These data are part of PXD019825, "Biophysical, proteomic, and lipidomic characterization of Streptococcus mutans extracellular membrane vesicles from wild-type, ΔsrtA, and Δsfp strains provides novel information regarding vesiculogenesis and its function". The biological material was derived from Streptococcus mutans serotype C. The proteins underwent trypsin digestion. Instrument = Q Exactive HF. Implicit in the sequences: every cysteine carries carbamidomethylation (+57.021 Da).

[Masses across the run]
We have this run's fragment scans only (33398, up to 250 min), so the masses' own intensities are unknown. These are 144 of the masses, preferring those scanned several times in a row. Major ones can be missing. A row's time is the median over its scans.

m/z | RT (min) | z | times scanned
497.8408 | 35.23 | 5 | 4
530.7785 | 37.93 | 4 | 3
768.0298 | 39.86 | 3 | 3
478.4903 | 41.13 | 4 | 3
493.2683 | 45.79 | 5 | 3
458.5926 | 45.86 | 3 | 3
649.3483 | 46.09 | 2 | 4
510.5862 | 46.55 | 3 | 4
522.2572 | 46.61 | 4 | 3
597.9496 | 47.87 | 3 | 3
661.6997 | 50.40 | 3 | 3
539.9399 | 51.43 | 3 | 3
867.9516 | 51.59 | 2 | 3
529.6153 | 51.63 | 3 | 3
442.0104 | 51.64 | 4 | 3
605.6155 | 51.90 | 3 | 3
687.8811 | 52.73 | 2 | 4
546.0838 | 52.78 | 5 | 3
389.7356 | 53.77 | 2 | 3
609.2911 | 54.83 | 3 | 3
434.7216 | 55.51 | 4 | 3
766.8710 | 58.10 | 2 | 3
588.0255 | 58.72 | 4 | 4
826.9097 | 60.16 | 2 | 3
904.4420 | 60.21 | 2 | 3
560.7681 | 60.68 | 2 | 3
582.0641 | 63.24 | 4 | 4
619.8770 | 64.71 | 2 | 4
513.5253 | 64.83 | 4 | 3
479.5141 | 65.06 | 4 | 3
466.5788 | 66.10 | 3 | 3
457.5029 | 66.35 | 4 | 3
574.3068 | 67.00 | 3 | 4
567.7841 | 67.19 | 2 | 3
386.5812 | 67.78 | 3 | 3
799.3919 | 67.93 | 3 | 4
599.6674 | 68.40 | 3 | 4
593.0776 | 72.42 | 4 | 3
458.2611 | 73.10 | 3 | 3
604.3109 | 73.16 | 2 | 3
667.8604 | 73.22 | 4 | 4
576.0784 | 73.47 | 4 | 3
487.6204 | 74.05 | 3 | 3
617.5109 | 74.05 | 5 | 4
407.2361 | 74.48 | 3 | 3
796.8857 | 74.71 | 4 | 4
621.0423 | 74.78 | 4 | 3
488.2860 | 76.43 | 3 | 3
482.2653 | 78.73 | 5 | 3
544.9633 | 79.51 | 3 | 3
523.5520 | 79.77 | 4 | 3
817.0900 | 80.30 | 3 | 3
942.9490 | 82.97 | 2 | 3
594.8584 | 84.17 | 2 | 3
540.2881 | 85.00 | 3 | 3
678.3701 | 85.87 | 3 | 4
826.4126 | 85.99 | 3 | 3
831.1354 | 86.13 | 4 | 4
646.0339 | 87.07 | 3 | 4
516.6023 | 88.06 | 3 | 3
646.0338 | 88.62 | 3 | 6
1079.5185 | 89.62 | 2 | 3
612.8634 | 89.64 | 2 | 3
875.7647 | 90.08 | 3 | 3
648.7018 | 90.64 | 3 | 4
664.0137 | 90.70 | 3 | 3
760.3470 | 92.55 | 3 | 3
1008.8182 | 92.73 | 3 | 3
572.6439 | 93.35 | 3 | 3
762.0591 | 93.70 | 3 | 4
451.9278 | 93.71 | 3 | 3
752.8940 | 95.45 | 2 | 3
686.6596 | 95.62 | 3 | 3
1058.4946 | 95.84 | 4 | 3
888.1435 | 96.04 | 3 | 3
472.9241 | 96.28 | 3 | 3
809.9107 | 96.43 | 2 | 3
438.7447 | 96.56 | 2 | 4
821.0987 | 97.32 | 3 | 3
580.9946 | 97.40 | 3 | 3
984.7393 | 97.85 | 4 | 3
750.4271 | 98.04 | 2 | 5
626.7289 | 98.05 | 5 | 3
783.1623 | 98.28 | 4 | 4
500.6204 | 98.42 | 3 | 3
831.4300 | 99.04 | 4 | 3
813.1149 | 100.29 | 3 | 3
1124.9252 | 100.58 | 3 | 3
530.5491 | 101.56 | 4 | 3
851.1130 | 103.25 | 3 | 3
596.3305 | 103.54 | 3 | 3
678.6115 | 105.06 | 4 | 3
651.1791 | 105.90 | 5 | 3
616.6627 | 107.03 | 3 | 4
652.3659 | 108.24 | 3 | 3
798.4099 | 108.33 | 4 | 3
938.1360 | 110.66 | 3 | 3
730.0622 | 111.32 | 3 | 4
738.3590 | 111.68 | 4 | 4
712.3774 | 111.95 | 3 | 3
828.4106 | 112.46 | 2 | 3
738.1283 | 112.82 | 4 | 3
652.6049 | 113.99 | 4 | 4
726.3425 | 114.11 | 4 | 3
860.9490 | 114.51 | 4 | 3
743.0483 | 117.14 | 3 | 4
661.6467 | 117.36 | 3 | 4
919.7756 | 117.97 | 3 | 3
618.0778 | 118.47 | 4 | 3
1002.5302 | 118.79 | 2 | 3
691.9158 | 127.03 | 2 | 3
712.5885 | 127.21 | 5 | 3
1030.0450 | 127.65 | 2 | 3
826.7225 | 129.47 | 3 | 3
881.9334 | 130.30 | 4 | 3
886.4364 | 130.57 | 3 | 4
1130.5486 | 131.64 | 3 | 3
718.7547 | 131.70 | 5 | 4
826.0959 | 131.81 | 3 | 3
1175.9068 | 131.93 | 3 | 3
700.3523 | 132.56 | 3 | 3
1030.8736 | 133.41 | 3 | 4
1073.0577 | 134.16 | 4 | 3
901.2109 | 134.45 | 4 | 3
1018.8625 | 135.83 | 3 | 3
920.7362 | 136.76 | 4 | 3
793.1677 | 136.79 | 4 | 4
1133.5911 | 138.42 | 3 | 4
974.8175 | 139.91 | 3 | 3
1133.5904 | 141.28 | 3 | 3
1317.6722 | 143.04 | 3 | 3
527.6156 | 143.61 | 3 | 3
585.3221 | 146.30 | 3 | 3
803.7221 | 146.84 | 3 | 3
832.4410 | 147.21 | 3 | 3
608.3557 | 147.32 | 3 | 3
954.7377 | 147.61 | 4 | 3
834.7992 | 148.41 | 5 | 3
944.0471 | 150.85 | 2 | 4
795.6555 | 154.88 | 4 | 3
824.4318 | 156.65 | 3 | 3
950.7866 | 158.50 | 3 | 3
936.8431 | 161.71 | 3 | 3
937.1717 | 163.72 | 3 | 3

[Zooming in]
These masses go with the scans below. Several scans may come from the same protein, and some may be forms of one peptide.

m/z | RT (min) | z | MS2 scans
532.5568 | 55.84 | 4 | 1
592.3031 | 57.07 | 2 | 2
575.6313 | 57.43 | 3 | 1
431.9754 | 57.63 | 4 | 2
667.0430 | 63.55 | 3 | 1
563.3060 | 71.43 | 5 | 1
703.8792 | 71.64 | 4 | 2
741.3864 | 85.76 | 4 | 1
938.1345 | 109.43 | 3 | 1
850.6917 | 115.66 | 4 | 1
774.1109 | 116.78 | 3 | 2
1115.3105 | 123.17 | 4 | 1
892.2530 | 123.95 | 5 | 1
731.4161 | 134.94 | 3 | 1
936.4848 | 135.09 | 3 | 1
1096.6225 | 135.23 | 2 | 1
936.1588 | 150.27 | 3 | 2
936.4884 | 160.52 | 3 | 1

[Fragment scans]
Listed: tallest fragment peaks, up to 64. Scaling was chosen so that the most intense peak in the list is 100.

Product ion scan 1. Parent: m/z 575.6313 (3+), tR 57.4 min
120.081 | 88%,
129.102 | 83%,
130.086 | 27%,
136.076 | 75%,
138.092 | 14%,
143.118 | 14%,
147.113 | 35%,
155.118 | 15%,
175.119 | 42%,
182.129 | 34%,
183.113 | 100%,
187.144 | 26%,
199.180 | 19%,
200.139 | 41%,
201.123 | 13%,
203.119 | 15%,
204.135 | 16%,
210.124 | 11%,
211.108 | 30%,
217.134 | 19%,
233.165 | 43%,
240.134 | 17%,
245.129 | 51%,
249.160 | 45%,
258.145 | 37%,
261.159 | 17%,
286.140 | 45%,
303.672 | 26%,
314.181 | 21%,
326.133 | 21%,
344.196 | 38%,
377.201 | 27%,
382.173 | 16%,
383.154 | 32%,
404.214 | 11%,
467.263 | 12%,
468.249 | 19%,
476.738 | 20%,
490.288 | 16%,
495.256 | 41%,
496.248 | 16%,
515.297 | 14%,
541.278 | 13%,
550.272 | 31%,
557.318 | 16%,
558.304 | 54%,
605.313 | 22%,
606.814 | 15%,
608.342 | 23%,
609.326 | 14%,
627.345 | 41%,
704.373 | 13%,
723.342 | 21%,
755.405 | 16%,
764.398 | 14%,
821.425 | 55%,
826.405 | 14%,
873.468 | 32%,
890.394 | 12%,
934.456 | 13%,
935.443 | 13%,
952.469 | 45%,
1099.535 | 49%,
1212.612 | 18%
Likeliest peptide: QVDGIIFMGHHLTEK
Estimated confidence: near certain
From: Catabolite control protein A (ccpA, O07329)
Fragment annotation:
- 147.113: y1
- 377.201: y3
- 490.288: y4
- 627.345: y5
- 314.181: y5^2
- 764.398: y6
- 821.425: y7
- 952.469: y8
- 476.738: y8^2
- 1099.535: y9
- 550.272: y9^2
- 1212.612: y10
- 606.814: y10^2
- 129.102: y1-18
- 130.086: y1-17
- 258.145: y2-18
- 934.456: y8-18
- 935.443: y8-17
- 210.124: b2-18
- 211.108: b2-17
- 326.133: b3-17
- 382.173: b4-18
- 383.154: b4-17
- 495.256: b5-18
- 608.342: b6-18
- 609.326: b6-17
- 755.405: b7-18
- 200.139: a2
- 233.165: IF-28 internal
- 261.159: IF internal
- 286.140: DGI internal
- 120.081: F immonium

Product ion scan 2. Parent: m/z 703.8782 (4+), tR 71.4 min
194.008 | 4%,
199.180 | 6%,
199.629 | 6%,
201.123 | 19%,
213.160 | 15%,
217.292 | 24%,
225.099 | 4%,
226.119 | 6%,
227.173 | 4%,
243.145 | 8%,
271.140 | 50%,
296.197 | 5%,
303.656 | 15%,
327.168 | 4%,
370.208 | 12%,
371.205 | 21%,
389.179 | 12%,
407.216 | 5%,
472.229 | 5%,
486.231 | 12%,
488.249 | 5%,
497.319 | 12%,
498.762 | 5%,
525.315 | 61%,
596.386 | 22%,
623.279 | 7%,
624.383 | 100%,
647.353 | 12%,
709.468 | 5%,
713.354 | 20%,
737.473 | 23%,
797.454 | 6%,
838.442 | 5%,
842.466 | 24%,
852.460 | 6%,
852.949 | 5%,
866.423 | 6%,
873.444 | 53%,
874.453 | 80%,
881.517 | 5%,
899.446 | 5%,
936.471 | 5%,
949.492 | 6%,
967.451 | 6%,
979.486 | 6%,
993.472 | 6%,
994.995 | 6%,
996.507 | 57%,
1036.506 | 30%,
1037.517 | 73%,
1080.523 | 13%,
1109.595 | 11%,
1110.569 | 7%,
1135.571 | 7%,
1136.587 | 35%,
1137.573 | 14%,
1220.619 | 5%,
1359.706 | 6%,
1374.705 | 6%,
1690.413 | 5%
Likeliest peptide: ARTPVVLSGTVDLEHQLPSVNIDHSK
Estimated confidence: near certain
From: Catabolite control protein A (ccpA, O07329)
Fragment annotation:
- 371.205: y3
- 486.231: y4
- 713.354: y6
- 899.446: y8
- 996.507: y9
- 498.762: y9^2
- 1109.595: y10
- 1374.705: y12
- 866.423: y15^2
- 994.995: y18^2
- 525.315: b5
- 624.383: b6
- 737.473: b7
- 881.517: b9
- 852.460: b16^2
- 979.486: y9-17
- 1220.619: y11-17
- 1135.571: y21-18^2
- 497.319: a5
- 596.386: a6
- 709.468: a7
- 296.197: PVV internal
Apparently also in the isolation window: GNVVYPEMLVER, charge 2, m/z 703.36; its peaks: b3 271.140, b4 370.208, y5 647.353, y7 873.444, y8 1036.506

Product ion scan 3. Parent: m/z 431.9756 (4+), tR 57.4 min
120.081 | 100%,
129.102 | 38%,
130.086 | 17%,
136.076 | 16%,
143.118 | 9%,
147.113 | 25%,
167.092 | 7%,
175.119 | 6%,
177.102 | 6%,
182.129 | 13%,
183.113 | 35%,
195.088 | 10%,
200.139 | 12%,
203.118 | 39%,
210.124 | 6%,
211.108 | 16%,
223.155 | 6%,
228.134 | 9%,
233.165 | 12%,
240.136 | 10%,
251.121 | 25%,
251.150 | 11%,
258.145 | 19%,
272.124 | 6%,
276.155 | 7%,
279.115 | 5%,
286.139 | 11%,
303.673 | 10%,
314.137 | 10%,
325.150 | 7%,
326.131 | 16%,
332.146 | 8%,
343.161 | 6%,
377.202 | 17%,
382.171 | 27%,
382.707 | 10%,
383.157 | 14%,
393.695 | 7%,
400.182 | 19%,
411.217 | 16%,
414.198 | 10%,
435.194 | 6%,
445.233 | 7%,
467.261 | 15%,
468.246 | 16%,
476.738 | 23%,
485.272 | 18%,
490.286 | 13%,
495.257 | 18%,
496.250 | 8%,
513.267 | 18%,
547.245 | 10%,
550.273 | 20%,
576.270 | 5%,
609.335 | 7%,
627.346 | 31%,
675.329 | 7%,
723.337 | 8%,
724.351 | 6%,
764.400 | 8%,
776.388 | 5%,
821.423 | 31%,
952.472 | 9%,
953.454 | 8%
Same neutral mass as scan 1, at another charge and at about the same time. Recurring here: scan 1's y3, y4, y5, y6, y7, y8, y8^2 and y9^2.
Likeliest peptide: QVDGIIFMGHHLTEK
Estimated confidence: near certain
From: Catabolite control protein A (ccpA, O07329)
Fragment annotation:
- 147.113: y1
- 276.155: y2
- 377.202: y3
- 490.286: y4
- 627.346: y5
- 764.400: y6
- 382.707: y6^2
- 821.423: y7
- 411.217: y7^2
- 952.472: y8
- 476.738: y8^2
- 550.273: y9^2
- 228.134: b2
- 343.161: b3
- 400.182: b4
- 513.267: b5
- 129.102: y1-18
- 130.086: y1-17
- 258.145: y2-18
- 210.124: b2-18
- 211.108: b2-17
- 325.150: b3-18
- 326.131: b3-17
- 382.171: b4-18
- 383.157: b4-17
- 495.257: b5-18
- 200.139: a2
- 485.272: a5
- 167.092: GH-28 internal
- 195.088: GH internal
- 223.155: HL-28 internal
- 251.121: FM-28 internal
- 251.150: HL internal
- 272.124: VDG internal
- 279.115: FM internal
- 286.139: DGI internal
- 332.146: GHH internal
- 445.233: GHHL internal
- 120.081: F immonium

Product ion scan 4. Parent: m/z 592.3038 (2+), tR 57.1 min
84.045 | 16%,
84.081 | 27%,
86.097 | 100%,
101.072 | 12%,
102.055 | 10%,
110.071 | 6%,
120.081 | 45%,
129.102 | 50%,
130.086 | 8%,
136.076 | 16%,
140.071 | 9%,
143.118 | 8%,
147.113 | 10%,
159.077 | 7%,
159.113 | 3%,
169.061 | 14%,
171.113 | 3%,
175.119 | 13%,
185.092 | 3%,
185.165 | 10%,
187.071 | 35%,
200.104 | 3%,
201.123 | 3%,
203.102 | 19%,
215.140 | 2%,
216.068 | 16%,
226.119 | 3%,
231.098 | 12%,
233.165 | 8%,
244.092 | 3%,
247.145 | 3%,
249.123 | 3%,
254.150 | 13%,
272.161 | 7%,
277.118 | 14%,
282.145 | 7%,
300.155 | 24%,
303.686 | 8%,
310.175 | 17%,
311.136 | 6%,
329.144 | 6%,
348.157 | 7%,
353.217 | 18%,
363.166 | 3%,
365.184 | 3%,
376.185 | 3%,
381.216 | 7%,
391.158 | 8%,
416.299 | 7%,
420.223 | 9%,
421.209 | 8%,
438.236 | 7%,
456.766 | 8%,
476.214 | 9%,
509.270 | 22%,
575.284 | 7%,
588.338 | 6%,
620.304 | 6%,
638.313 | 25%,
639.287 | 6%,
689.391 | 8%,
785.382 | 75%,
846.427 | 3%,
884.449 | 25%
Likeliest peptide: EGLVFEAQYK
Estimated confidence: near certain
From: Catabolite control protein A (ccpA, O07329)
Fragment annotation:
- 147.113: y1
- 310.175: y2
- 438.236: y3
- 509.270: y4
- 638.313: y5
- 785.382: y6
- 884.449: y7
- 187.071: b2
- 300.155: b3
- 129.102: y1-18
- 130.086: y1-17
- 420.223: y3-18
- 421.209: y3-17
- 620.304: y5-18
- 169.061: b2-18
- 282.145: b3-18
- 381.216: b4-18
- 102.055: a1
- 159.077: a2
- 272.161: a3
- 143.118: GL-28 internal
- 171.113: GL internal
- 200.104: AQ internal
- 247.145: VF internal
- 249.123: FE-28 internal
- 277.118: FE internal
- 311.136: EAQ-18 internal
- 329.144: EAQ internal
- 348.157: FEA internal
- 363.166: AQY internal
- 376.185: VFE internal
- 476.214: FEAQ internal
- 84.045: E-18 immonium
- 84.081: K-17 immonium
- 86.097: L/I immonium
- 101.072: Q immonium
- 120.081: F immonium
- 136.076: Y immonium

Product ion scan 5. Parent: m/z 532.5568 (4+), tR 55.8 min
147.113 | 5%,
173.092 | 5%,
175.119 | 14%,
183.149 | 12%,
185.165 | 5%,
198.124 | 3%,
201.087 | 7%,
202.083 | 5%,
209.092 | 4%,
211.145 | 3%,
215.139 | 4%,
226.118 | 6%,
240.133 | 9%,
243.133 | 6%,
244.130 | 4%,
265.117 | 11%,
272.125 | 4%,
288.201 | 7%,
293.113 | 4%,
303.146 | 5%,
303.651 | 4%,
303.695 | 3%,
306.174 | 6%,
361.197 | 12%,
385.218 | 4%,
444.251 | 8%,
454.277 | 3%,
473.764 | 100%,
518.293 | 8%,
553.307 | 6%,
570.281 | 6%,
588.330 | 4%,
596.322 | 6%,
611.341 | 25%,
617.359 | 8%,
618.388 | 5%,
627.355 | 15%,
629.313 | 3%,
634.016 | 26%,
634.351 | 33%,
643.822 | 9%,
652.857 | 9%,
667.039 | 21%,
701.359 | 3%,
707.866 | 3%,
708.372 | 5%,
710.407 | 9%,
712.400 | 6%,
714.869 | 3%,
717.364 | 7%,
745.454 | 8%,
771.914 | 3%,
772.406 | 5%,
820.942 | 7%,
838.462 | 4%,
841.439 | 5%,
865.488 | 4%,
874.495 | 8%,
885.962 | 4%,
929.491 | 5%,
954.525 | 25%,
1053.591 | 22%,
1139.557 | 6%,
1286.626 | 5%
Likeliest peptide: KVLEVIDRLDYRPNAVAR
Estimated confidence: very likely
From: Catabolite control protein A (ccpA, O07329)
Fragment annotation:
- 175.119: y1
- 627.355: y6
- 473.764: y8^2
- 444.251: y11^3
- 553.307: y14^3
- 596.322: y15^3
- 634.016: y16^3
- 667.039: y17^3
- 929.491: y8-17
- 714.869: y12-17^2
- 820.942: y14-17^2
- 211.145: b2-17
- 385.218: IDR internal
- 634.351: y16^3 iso1

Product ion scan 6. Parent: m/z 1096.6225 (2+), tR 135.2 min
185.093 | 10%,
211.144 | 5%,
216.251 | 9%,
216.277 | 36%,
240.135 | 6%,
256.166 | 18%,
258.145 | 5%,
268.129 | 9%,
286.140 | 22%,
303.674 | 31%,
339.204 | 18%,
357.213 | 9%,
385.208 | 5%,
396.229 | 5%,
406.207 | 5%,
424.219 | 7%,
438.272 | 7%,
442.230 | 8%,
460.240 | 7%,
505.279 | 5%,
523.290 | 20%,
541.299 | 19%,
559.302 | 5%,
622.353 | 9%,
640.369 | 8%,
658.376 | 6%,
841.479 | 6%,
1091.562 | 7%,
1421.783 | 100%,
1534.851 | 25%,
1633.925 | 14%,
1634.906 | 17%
Likeliest peptide: TTTVGVVIPNIANAYFSILAK
Estimated confidence: very likely
From: Catabolite control protein A (ccpA, O07329)
Fragment annotation:
- 841.479: y7
- 1421.783: y13
- 1534.851: y14
- 1633.925: y15
- 460.240: b5
- 559.302: b6
- 658.376: b7
- 185.093: b2-18
- 286.140: b3-18
- 385.208: b4-18
- 442.230: b5-18
- 541.299: b6-18
- 640.369: b7-18
- 211.144: IP internal
- 240.135: TVG-18 internal
- 256.166: VGV internal
- 258.145: TVG internal
- 357.213: TVGV internal
- 438.272: IPNI internal

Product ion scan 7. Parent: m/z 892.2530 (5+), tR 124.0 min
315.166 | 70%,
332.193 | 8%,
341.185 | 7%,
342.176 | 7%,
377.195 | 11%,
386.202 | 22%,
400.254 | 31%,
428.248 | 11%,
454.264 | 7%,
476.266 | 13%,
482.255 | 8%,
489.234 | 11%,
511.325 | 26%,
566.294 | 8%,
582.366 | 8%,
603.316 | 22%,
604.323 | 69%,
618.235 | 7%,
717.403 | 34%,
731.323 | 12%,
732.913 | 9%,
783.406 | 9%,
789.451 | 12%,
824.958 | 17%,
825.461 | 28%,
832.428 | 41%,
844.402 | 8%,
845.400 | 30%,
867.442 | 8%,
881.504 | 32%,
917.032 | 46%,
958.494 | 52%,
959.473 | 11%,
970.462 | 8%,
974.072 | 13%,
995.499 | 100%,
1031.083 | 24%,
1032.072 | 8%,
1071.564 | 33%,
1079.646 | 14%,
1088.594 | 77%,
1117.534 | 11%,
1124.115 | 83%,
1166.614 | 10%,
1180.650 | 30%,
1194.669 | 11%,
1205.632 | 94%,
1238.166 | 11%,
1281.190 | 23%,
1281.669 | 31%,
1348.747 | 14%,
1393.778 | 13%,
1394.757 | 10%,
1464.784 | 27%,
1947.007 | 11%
Likeliest peptide: KVPEDFEIITSNDSTIALYTRPNMTSISQPIYDLGAVAMR
Estimated confidence: very likely
From: Catabolite control protein A (ccpA, O07329)
Fragment annotation:
- 377.195: y3
- 476.266: y4
- 604.323: y6
- 717.403: y7
- 832.428: y8
- 995.499: y9
- 1205.632: y11
- 603.316: y11^2
- 454.264: b4
- 845.400: b7
- 958.494: b8
- 1071.564: b9
- 489.234: PIYD internal
- 618.235: PEDFE internal
- 731.323: PEDFEI internal
Apparently also in the isolation window: ISNLADDLALALAAQDVRIEAPIPGK, charge 3, m/z 892.17; its peaks: b3 315.166, b4 428.248, y5 511.325, y10 1079.646, y13 1393.778

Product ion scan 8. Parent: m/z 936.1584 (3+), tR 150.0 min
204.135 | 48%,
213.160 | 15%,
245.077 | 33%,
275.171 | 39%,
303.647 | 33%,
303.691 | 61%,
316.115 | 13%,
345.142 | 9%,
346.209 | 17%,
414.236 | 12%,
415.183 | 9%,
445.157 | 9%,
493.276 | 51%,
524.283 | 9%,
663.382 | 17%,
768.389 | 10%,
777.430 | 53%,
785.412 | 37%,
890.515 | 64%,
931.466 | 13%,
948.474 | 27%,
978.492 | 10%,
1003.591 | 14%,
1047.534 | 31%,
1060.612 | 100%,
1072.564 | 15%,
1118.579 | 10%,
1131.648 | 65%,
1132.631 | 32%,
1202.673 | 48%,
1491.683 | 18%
Likeliest peptide: VINSGATAAYVAEDELAAGLLNGLFAAGK
Estimated confidence: near certain
From: Catabolite control protein A (ccpA, O07329)
Fragment annotation:
- 204.135: y2
- 275.171: y3
- 346.209: y4
- 493.276: y5
- 663.382: y7
- 777.430: y8
- 890.515: y9
- 1003.591: y10
- 1060.612: y11
- 1131.648: y12
- 1202.673: y13
- 213.160: b2
- 414.236: b4
- 785.412: b9
- 948.474: b10
- 1047.534: b11
- 1118.579: b12
- 1491.683: b15
- 524.283: b6-18
- 768.389: b9-17
- 245.077: ED internal
- 316.115: AED internal
- 415.183: VAED internal
- 445.157: AEDE internal

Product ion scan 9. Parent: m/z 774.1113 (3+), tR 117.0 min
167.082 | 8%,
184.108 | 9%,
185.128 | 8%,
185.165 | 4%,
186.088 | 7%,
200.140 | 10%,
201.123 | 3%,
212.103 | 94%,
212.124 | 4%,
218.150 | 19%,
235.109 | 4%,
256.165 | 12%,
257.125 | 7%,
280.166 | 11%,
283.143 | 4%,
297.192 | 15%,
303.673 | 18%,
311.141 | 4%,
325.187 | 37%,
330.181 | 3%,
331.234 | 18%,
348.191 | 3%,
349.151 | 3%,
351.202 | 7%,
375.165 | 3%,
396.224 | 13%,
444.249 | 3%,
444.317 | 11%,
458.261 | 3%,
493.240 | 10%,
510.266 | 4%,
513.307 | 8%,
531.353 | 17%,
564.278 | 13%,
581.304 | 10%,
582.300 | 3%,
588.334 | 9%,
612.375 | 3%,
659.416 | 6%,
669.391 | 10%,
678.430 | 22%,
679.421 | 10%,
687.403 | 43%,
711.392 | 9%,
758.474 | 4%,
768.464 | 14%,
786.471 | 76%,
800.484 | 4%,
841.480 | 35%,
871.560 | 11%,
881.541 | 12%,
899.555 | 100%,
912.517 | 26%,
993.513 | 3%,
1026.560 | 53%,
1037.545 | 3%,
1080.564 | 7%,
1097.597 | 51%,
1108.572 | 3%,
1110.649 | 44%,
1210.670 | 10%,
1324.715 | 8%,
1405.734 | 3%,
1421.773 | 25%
Relative to scan 6, the neutral mass is about 128.08 Da heavier. The peaks in common include that scan's y7 and y13. Moved by the same mass: scan 6's b5 to 588.334 (b6 here), b7 to 786.471 (b8 here).
Likeliest peptide: KTTTVGVVIPNIANAYFSILAK
Estimated confidence: near certain
From: Catabolite control protein A (ccpA, O07329)
Fragment annotation:
- 218.150: y2
- 331.234: y3
- 444.317: y4
- 531.353: y5
- 841.480: y7
- 912.517: y8
- 1026.560: y9
- 1097.597: y10
- 1210.670: y11
- 1324.715: y12
- 1421.773: y13
- 711.392: y13^2
- 588.334: b6
- 687.403: b7
- 786.471: b8
- 899.555: b9
- 1110.649: b11
- 612.375: b12^2
- 200.140: y2-18
- 201.123: y2-17
- 1080.564: y10-17
- 513.307: b5-18
- 669.391: b7-18
- 768.464: b8-18
- 881.541: b9-18
- 758.474: a8
- 871.560: a9
- 184.108: PN-28 internal
- 185.128: IA internal
- 186.088: AN internal
- 212.103: PN internal
- 235.109: AY internal
- 256.165: VGV internal
- 257.125: ANA internal
- 283.143: YF-28 internal
- 311.141: YF internal
- 325.187: IPN internal
- 330.181: FSI-18 internal
- 348.191: FSI internal
- 349.151: NAY internal
- 396.224: PNIA internal
- 510.266: PNIAN internal
- 581.304: PNIANA internal

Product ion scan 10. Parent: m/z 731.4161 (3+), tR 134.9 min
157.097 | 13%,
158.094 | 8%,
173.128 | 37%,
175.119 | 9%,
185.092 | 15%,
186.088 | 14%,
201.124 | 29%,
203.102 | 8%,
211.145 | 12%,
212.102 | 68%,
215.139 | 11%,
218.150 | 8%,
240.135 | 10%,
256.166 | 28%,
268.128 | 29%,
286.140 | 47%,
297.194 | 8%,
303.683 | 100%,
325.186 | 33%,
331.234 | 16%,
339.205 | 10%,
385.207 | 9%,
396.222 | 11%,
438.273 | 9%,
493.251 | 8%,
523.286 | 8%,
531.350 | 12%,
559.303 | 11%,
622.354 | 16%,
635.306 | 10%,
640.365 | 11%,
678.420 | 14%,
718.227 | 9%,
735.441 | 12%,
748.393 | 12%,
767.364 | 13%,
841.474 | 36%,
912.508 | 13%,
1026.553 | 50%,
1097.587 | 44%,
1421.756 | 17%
Same neutral mass as scan 6, in a different charge state and at about the same time. Recurring here: that scan's b6, y7 and y13.
Likeliest peptide: TTTVGVVIPNIANAYFSILAK
Estimated confidence: near certain
From: Catabolite control protein A (ccpA, O07329)
Fragment annotation:
- 218.150: y2
- 331.234: y3
- 531.350: y5
- 678.420: y6
- 841.474: y7
- 912.508: y8
- 1026.553: y9
- 1097.587: y10
- 1421.756: y13
- 203.102: b2
- 559.303: b6
- 201.124: y2-17
- 185.092: b2-18
- 286.140: b3-18
- 385.207: b4-18
- 640.365: b7-18
- 157.097: VG internal
- 186.088: AN internal
- 212.102: PN internal
- 256.166: VGV internal
- 325.186: IPN internal
- 396.222: PNIA internal

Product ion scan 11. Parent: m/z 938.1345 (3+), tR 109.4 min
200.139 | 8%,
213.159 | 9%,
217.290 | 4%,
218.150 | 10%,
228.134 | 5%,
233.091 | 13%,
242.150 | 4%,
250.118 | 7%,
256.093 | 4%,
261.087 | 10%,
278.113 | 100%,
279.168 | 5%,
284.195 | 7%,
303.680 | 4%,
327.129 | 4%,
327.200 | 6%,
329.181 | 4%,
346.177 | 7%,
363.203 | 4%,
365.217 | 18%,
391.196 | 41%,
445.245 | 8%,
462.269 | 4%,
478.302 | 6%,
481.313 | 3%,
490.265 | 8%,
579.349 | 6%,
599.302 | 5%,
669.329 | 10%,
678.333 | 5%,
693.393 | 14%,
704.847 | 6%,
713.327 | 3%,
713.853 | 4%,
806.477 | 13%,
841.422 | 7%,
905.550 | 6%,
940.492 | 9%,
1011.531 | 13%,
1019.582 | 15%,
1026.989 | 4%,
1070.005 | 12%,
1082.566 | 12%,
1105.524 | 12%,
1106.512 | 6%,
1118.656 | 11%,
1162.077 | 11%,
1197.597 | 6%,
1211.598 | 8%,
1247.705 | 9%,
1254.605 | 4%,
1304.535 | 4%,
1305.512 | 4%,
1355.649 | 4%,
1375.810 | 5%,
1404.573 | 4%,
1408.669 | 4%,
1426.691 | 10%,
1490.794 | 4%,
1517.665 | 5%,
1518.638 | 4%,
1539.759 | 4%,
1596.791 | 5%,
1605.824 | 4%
Likeliest peptide: YNIVLASSDEDDDKEVNVINTLFAK
Estimated confidence: near certain
From: Catabolite control protein A (ccpA, O07329)
Fragment annotation:
- 218.150: y2
- 365.217: y3
- 478.302: y4
- 579.349: y5
- 693.393: y6
- 806.477: y7
- 905.550: y8
- 1019.582: y9
- 1118.656: y10
- 1247.705: y11
- 1070.005: y19^2
- 1105.524: y20^2
- 1162.077: y21^2
- 1211.598: y22^2
- 278.113: b2
- 391.196: b3
- 490.265: b4
- 200.139: y2-18
- 261.087: b2-17
- 250.118: a2
- 363.203: a3
- 462.269: a4
- 213.159: IV internal
- 228.134: NI internal
- 284.195: VLA internal
- 327.200: NIV internal
- 329.181: INT internal
Apparently also in the isolation window: KPAALNMDVAADGTALGLF, charge 2, m/z 937.99; its peaks: y2 279.168, b5 481.313, b8 841.422, b9 940.492, b10 1011.531, b11 1082.566, b12 1197.597, b13 1254.605, b15 1426.691, b17 1596.791

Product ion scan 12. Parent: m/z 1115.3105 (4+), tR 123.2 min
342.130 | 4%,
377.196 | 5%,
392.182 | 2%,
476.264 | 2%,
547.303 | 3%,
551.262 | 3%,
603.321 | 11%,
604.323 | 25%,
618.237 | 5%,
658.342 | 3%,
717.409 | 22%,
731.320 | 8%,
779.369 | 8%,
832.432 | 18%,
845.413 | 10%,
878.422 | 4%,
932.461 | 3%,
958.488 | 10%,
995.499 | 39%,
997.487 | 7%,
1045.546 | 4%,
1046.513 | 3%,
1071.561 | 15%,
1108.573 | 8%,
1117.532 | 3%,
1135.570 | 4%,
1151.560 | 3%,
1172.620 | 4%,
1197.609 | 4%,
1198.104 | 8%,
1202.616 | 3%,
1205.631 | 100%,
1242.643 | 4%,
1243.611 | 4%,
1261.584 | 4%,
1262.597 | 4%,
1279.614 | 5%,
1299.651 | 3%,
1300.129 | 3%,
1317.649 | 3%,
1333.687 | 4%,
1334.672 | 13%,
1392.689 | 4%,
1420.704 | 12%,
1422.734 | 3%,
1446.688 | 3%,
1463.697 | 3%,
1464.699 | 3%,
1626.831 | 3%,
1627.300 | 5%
Likeliest peptide: KVPEDFEIITSN(deam)DSTIALYTRPNMTSISQPIYDLGAVAMR
Estimated confidence: toss-up
Other contenders: KVPEDFEIITSNDSTIALYTRPN(deam)MTSISQPIYDLGAVAMR [long shot]; KVPEDFEIITSNDSTIALYTRPNMTSISQ(deam)PIYDLGAVAMR [long shot]; KVPEDFEIITSNDSTIALYTR(cit)PNMTSISQPIYDLGAVAMR [long shot]
The fragments leave the site open.
From: Catabolite control protein A (ccpA, O07329), if the peptide is right
Fragment annotation, assuming the first:
- 377.196: y3
- 476.264: y4
- 547.303: y5
- 604.323: y6
- 717.409: y7
- 832.432: y8
- 995.499: y9
- 1108.573: y10
- 1205.631: y11
- 603.321: y11^2
- 1333.687: y12
- 1334.672: y24^2
- 845.413: b7
- 958.488: b8
- 1071.561: b9
- 1172.620: b10
- 1198.104: b21^2
- 1627.300: b29^2
- 658.342: y12-18^2
- 342.130: PED internal
- 392.182: IYD internal
- 618.237: PEDFE internal
- 731.320: PEDFEI internal

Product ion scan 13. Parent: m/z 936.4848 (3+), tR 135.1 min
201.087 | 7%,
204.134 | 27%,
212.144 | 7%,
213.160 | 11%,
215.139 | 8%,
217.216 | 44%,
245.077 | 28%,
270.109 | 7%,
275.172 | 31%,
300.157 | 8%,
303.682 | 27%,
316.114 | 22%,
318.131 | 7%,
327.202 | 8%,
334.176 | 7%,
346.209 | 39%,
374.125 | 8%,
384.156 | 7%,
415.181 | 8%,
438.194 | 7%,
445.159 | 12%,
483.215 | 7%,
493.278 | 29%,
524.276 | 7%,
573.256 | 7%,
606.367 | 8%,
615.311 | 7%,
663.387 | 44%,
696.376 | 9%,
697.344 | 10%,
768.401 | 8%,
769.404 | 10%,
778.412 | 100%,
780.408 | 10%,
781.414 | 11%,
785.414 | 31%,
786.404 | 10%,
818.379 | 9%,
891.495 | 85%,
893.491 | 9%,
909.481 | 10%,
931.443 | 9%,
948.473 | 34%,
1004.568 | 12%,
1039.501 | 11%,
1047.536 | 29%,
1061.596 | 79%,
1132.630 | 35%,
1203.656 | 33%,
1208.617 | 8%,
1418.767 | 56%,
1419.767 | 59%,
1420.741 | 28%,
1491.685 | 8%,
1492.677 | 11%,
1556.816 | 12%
Compared with scan 8, the neutral mass is about 0.98 Da heavier. The peaks in common include scan 8's b10, b11, b15, y2, y3, y4, y5 and y7. Moved by the same mass: that scan's y8 to 778.412, y9 to 891.495, y10 to 1004.568, y11 to 1061.596, y12 to 1132.630.
Likeliest peptide: VINSGATAAYVAEDELAAGLLN(deam)GLFAAGK
Estimated confidence: near certain
From: Catabolite control protein A (ccpA, O07329)
Fragment annotation:
- 204.134: y2
- 275.172: y3
- 346.209: y4
- 493.278: y5
- 606.367: y6
- 303.682: y6^2
- 663.387: y7
- 778.412: y8
- 891.495: y9
- 1004.568: y10
- 1061.596: y11
- 1132.630: y12
- 1203.656: y13
- 213.160: b2
- 327.202: b3
- 785.414: b9
- 948.473: b10
- 1047.536: b11
- 1491.685: b15
- 524.276: b6-18
- 696.376: b8-18
- 697.344: b8-17
- 768.401: b9-17
- 931.443: b10-17
- 201.087: AE internal
- 245.077: ED internal
- 300.157: VAE internal
- 316.114: AED internal
- 334.176: AYV internal
- 415.181: VAED internal
- 445.159: AEDE internal
- 1492.677: b15 iso1

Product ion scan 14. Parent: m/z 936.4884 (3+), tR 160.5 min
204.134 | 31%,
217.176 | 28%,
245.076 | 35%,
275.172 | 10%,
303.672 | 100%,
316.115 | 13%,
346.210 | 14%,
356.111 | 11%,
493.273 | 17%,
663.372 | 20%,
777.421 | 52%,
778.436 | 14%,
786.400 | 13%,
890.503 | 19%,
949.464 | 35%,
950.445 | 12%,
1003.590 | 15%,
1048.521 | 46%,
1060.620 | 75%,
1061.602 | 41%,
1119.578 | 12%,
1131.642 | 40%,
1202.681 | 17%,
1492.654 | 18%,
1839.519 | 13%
The same precursor as scan 13, but 25 min later. A modification may sit on another residue here, which would move the fragments between the two sites. Shared peaks include scan 13's y2, y3, y4, y5 and y7.
Likeliest peptide: VIN(deam)SGATAAYVAEDELAAGLLNGLFAAGK
Estimated confidence: likely
From: Catabolite control protein A (ccpA, O07329), if the peptide is right
Fragment annotation:
- 204.134: y2
- 275.172: y3
- 346.210: y4
- 493.273: y5
- 663.372: y7
- 777.421: y8
- 890.503: y9
- 1003.590: y10
- 1060.620: y11
- 1131.642: y12
- 1202.681: y13
- 786.400: b9
- 949.464: b10
- 1048.521: b11
- 1119.578: b12
- 1492.654: b15
- 245.076: ED internal
- 316.115: AED internal

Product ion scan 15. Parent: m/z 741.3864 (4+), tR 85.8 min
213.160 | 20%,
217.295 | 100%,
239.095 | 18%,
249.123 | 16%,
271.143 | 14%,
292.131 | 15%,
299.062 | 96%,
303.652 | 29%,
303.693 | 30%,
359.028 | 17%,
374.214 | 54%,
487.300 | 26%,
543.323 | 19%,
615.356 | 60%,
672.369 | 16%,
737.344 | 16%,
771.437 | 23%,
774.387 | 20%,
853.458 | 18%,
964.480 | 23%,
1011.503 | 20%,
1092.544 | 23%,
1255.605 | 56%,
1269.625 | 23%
Likeliest peptide: GLPFKEGLVFEAQYKYQEGYQLAQR
Estimated confidence: very likely
From: Catabolite control protein A (ccpA, O07329)
Fragment annotation:
- 374.214: y3
- 487.300: y4
- 615.356: y5
- 964.480: y8
- 1092.544: y9
- 1255.605: y10
- 1011.503: y16^2
- 543.323: b5
- 672.369: b6

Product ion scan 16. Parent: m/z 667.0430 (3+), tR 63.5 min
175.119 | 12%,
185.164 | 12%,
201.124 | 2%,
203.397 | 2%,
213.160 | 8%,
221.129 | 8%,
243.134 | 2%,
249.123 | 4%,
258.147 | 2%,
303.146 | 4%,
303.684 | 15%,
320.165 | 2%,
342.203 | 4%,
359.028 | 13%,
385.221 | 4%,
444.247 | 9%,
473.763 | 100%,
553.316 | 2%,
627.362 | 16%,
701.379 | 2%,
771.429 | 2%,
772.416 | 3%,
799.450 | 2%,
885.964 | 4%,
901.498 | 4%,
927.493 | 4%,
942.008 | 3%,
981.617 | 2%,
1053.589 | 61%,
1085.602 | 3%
Relative to scan 5, the neutral mass is about 128.09 Da lighter. Recurring here: that scan's y1, y6 and y8^2.
Likeliest peptide: VLEVIDRLDYRPNAVAR
Estimated confidence: very likely
From: Catabolite control protein A (ccpA, O07329)
Fragment annotation:
- 175.119: y1
- 627.362: y6
- 473.763: y8^2
- 213.160: b2
- 342.203: b3
- 1053.589: b9
- 942.008: y16-17^2
- 185.164: a2
- 243.134: LE internal
- 385.221: IDR internal

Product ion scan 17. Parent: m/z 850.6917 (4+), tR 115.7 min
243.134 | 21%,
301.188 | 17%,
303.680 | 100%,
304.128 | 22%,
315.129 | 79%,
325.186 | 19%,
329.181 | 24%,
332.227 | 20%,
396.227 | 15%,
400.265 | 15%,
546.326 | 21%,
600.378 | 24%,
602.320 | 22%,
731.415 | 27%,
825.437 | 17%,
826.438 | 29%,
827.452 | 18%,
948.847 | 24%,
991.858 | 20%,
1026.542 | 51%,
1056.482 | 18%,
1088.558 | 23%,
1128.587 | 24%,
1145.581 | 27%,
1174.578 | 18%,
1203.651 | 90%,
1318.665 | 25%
Likeliest peptide: no reliable match

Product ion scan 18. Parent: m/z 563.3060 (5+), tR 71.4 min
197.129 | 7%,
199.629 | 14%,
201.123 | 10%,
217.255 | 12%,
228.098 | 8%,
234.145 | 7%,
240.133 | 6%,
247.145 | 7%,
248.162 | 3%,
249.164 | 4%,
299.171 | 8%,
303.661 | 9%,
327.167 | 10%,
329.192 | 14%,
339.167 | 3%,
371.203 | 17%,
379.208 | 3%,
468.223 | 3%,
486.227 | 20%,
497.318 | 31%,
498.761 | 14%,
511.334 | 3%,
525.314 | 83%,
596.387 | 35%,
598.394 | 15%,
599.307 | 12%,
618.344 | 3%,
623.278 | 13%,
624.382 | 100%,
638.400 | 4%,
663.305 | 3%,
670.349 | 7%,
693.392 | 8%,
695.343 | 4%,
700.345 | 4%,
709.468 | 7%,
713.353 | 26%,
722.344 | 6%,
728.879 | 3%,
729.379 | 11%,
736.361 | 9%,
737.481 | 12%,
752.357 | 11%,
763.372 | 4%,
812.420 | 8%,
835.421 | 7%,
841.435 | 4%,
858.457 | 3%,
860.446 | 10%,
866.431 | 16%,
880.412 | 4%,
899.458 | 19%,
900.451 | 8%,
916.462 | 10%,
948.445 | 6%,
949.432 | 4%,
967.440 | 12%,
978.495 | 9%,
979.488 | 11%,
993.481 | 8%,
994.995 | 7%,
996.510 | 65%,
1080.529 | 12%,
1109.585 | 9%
Same neutral mass as scan 2, in a different charge state and at about the same time. The peaks in common include that scan's y4, y6, y8, y9, y9^2, y10, y15^2 and y18^2.
Likeliest peptide: ARTPVVLSGTVDLEHQLPSVNIDHSK
Estimated confidence: near certain
From: Catabolite control protein A (ccpA, O07329)
Fragment annotation:
- 234.145: y2
- 371.203: y3
- 486.227: y4
- 599.307: y5
- 713.353: y6
- 812.420: y7
- 899.458: y8
- 996.510: y9
- 498.761: y9^2
- 1109.585: y10
- 866.431: y15^2
- 994.995: y18^2
- 329.192: b3
- 525.314: b5
- 624.382: b6
- 860.446: b24^3
- 468.223: y4-18
- 695.343: y6-18
- 978.495: y9-18
- 979.488: y9-17
- 497.318: a5
- 596.387: a6
- 197.129: PV internal
- 201.123: LS internal
- 379.208: HQL internal

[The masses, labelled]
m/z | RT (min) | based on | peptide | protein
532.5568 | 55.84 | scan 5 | KVLEVIDRLDYRPNAVAR | ccpA
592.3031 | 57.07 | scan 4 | EGLVFEAQYK | ccpA
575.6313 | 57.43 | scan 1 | QVDGIIFMGHHLTEK | ccpA
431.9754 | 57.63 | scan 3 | QVDGIIFMGHHLTEK | ccpA
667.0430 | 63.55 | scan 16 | VLEVIDRLDYRPNAVAR | ccpA
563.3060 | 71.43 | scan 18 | ARTPVVLSGTVDLEHQLPSVNIDHSK | ccpA
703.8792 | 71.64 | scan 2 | ARTPVVLSGTVDLEHQLPSVNIDHSK | ccpA
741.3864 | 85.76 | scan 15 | GLPFKEGLVFEAQYKYQEGYQLAQR | ccpA
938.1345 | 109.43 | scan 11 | YNIVLASSDEDDDKEVNVINTLFAK | ccpA
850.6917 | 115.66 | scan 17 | unknown | -
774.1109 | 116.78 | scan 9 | KTTTVGVVIPNIANAYFSILAK | ccpA
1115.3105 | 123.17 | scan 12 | KVPEDFEIITSN(deam)DSTIALYTRPNMTSISQPIYDLGAVAMR (only a guess) | ccpA, if the peptide is right
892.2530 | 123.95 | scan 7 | KVPEDFEIITSNDSTIALYTRPNMTSISQPIYDLGAVAMR | ccpA
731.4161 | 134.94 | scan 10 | TTTVGVVIPNIANAYFSILAK | ccpA
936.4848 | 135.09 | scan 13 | VINSGATAAYVAEDELAAGLLN(deam)GLFAAGK | ccpA
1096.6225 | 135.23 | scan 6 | TTTVGVVIPNIANAYFSILAK | ccpA
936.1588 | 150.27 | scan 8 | VINSGATAAYVAEDELAAGLLNGLFAAGK | ccpA
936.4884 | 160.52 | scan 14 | VIN(deam)SGATAAYVAEDELAAGLLNGLFAAGK (uncertain) | ccpA, if the peptide is right

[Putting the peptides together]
- Scans 1, 2, 3, 4, 5, 6, 7, 8, 9, 10, 11, 13, 15, 16 and 18: 11 peptides of Catabolite control protein A (ccpA, O07329). These scans cover residues 40-57, 63-84, 95-134, 142-167 and 211-304 of its 333 residues. Scans 12 and 14 may belong here too.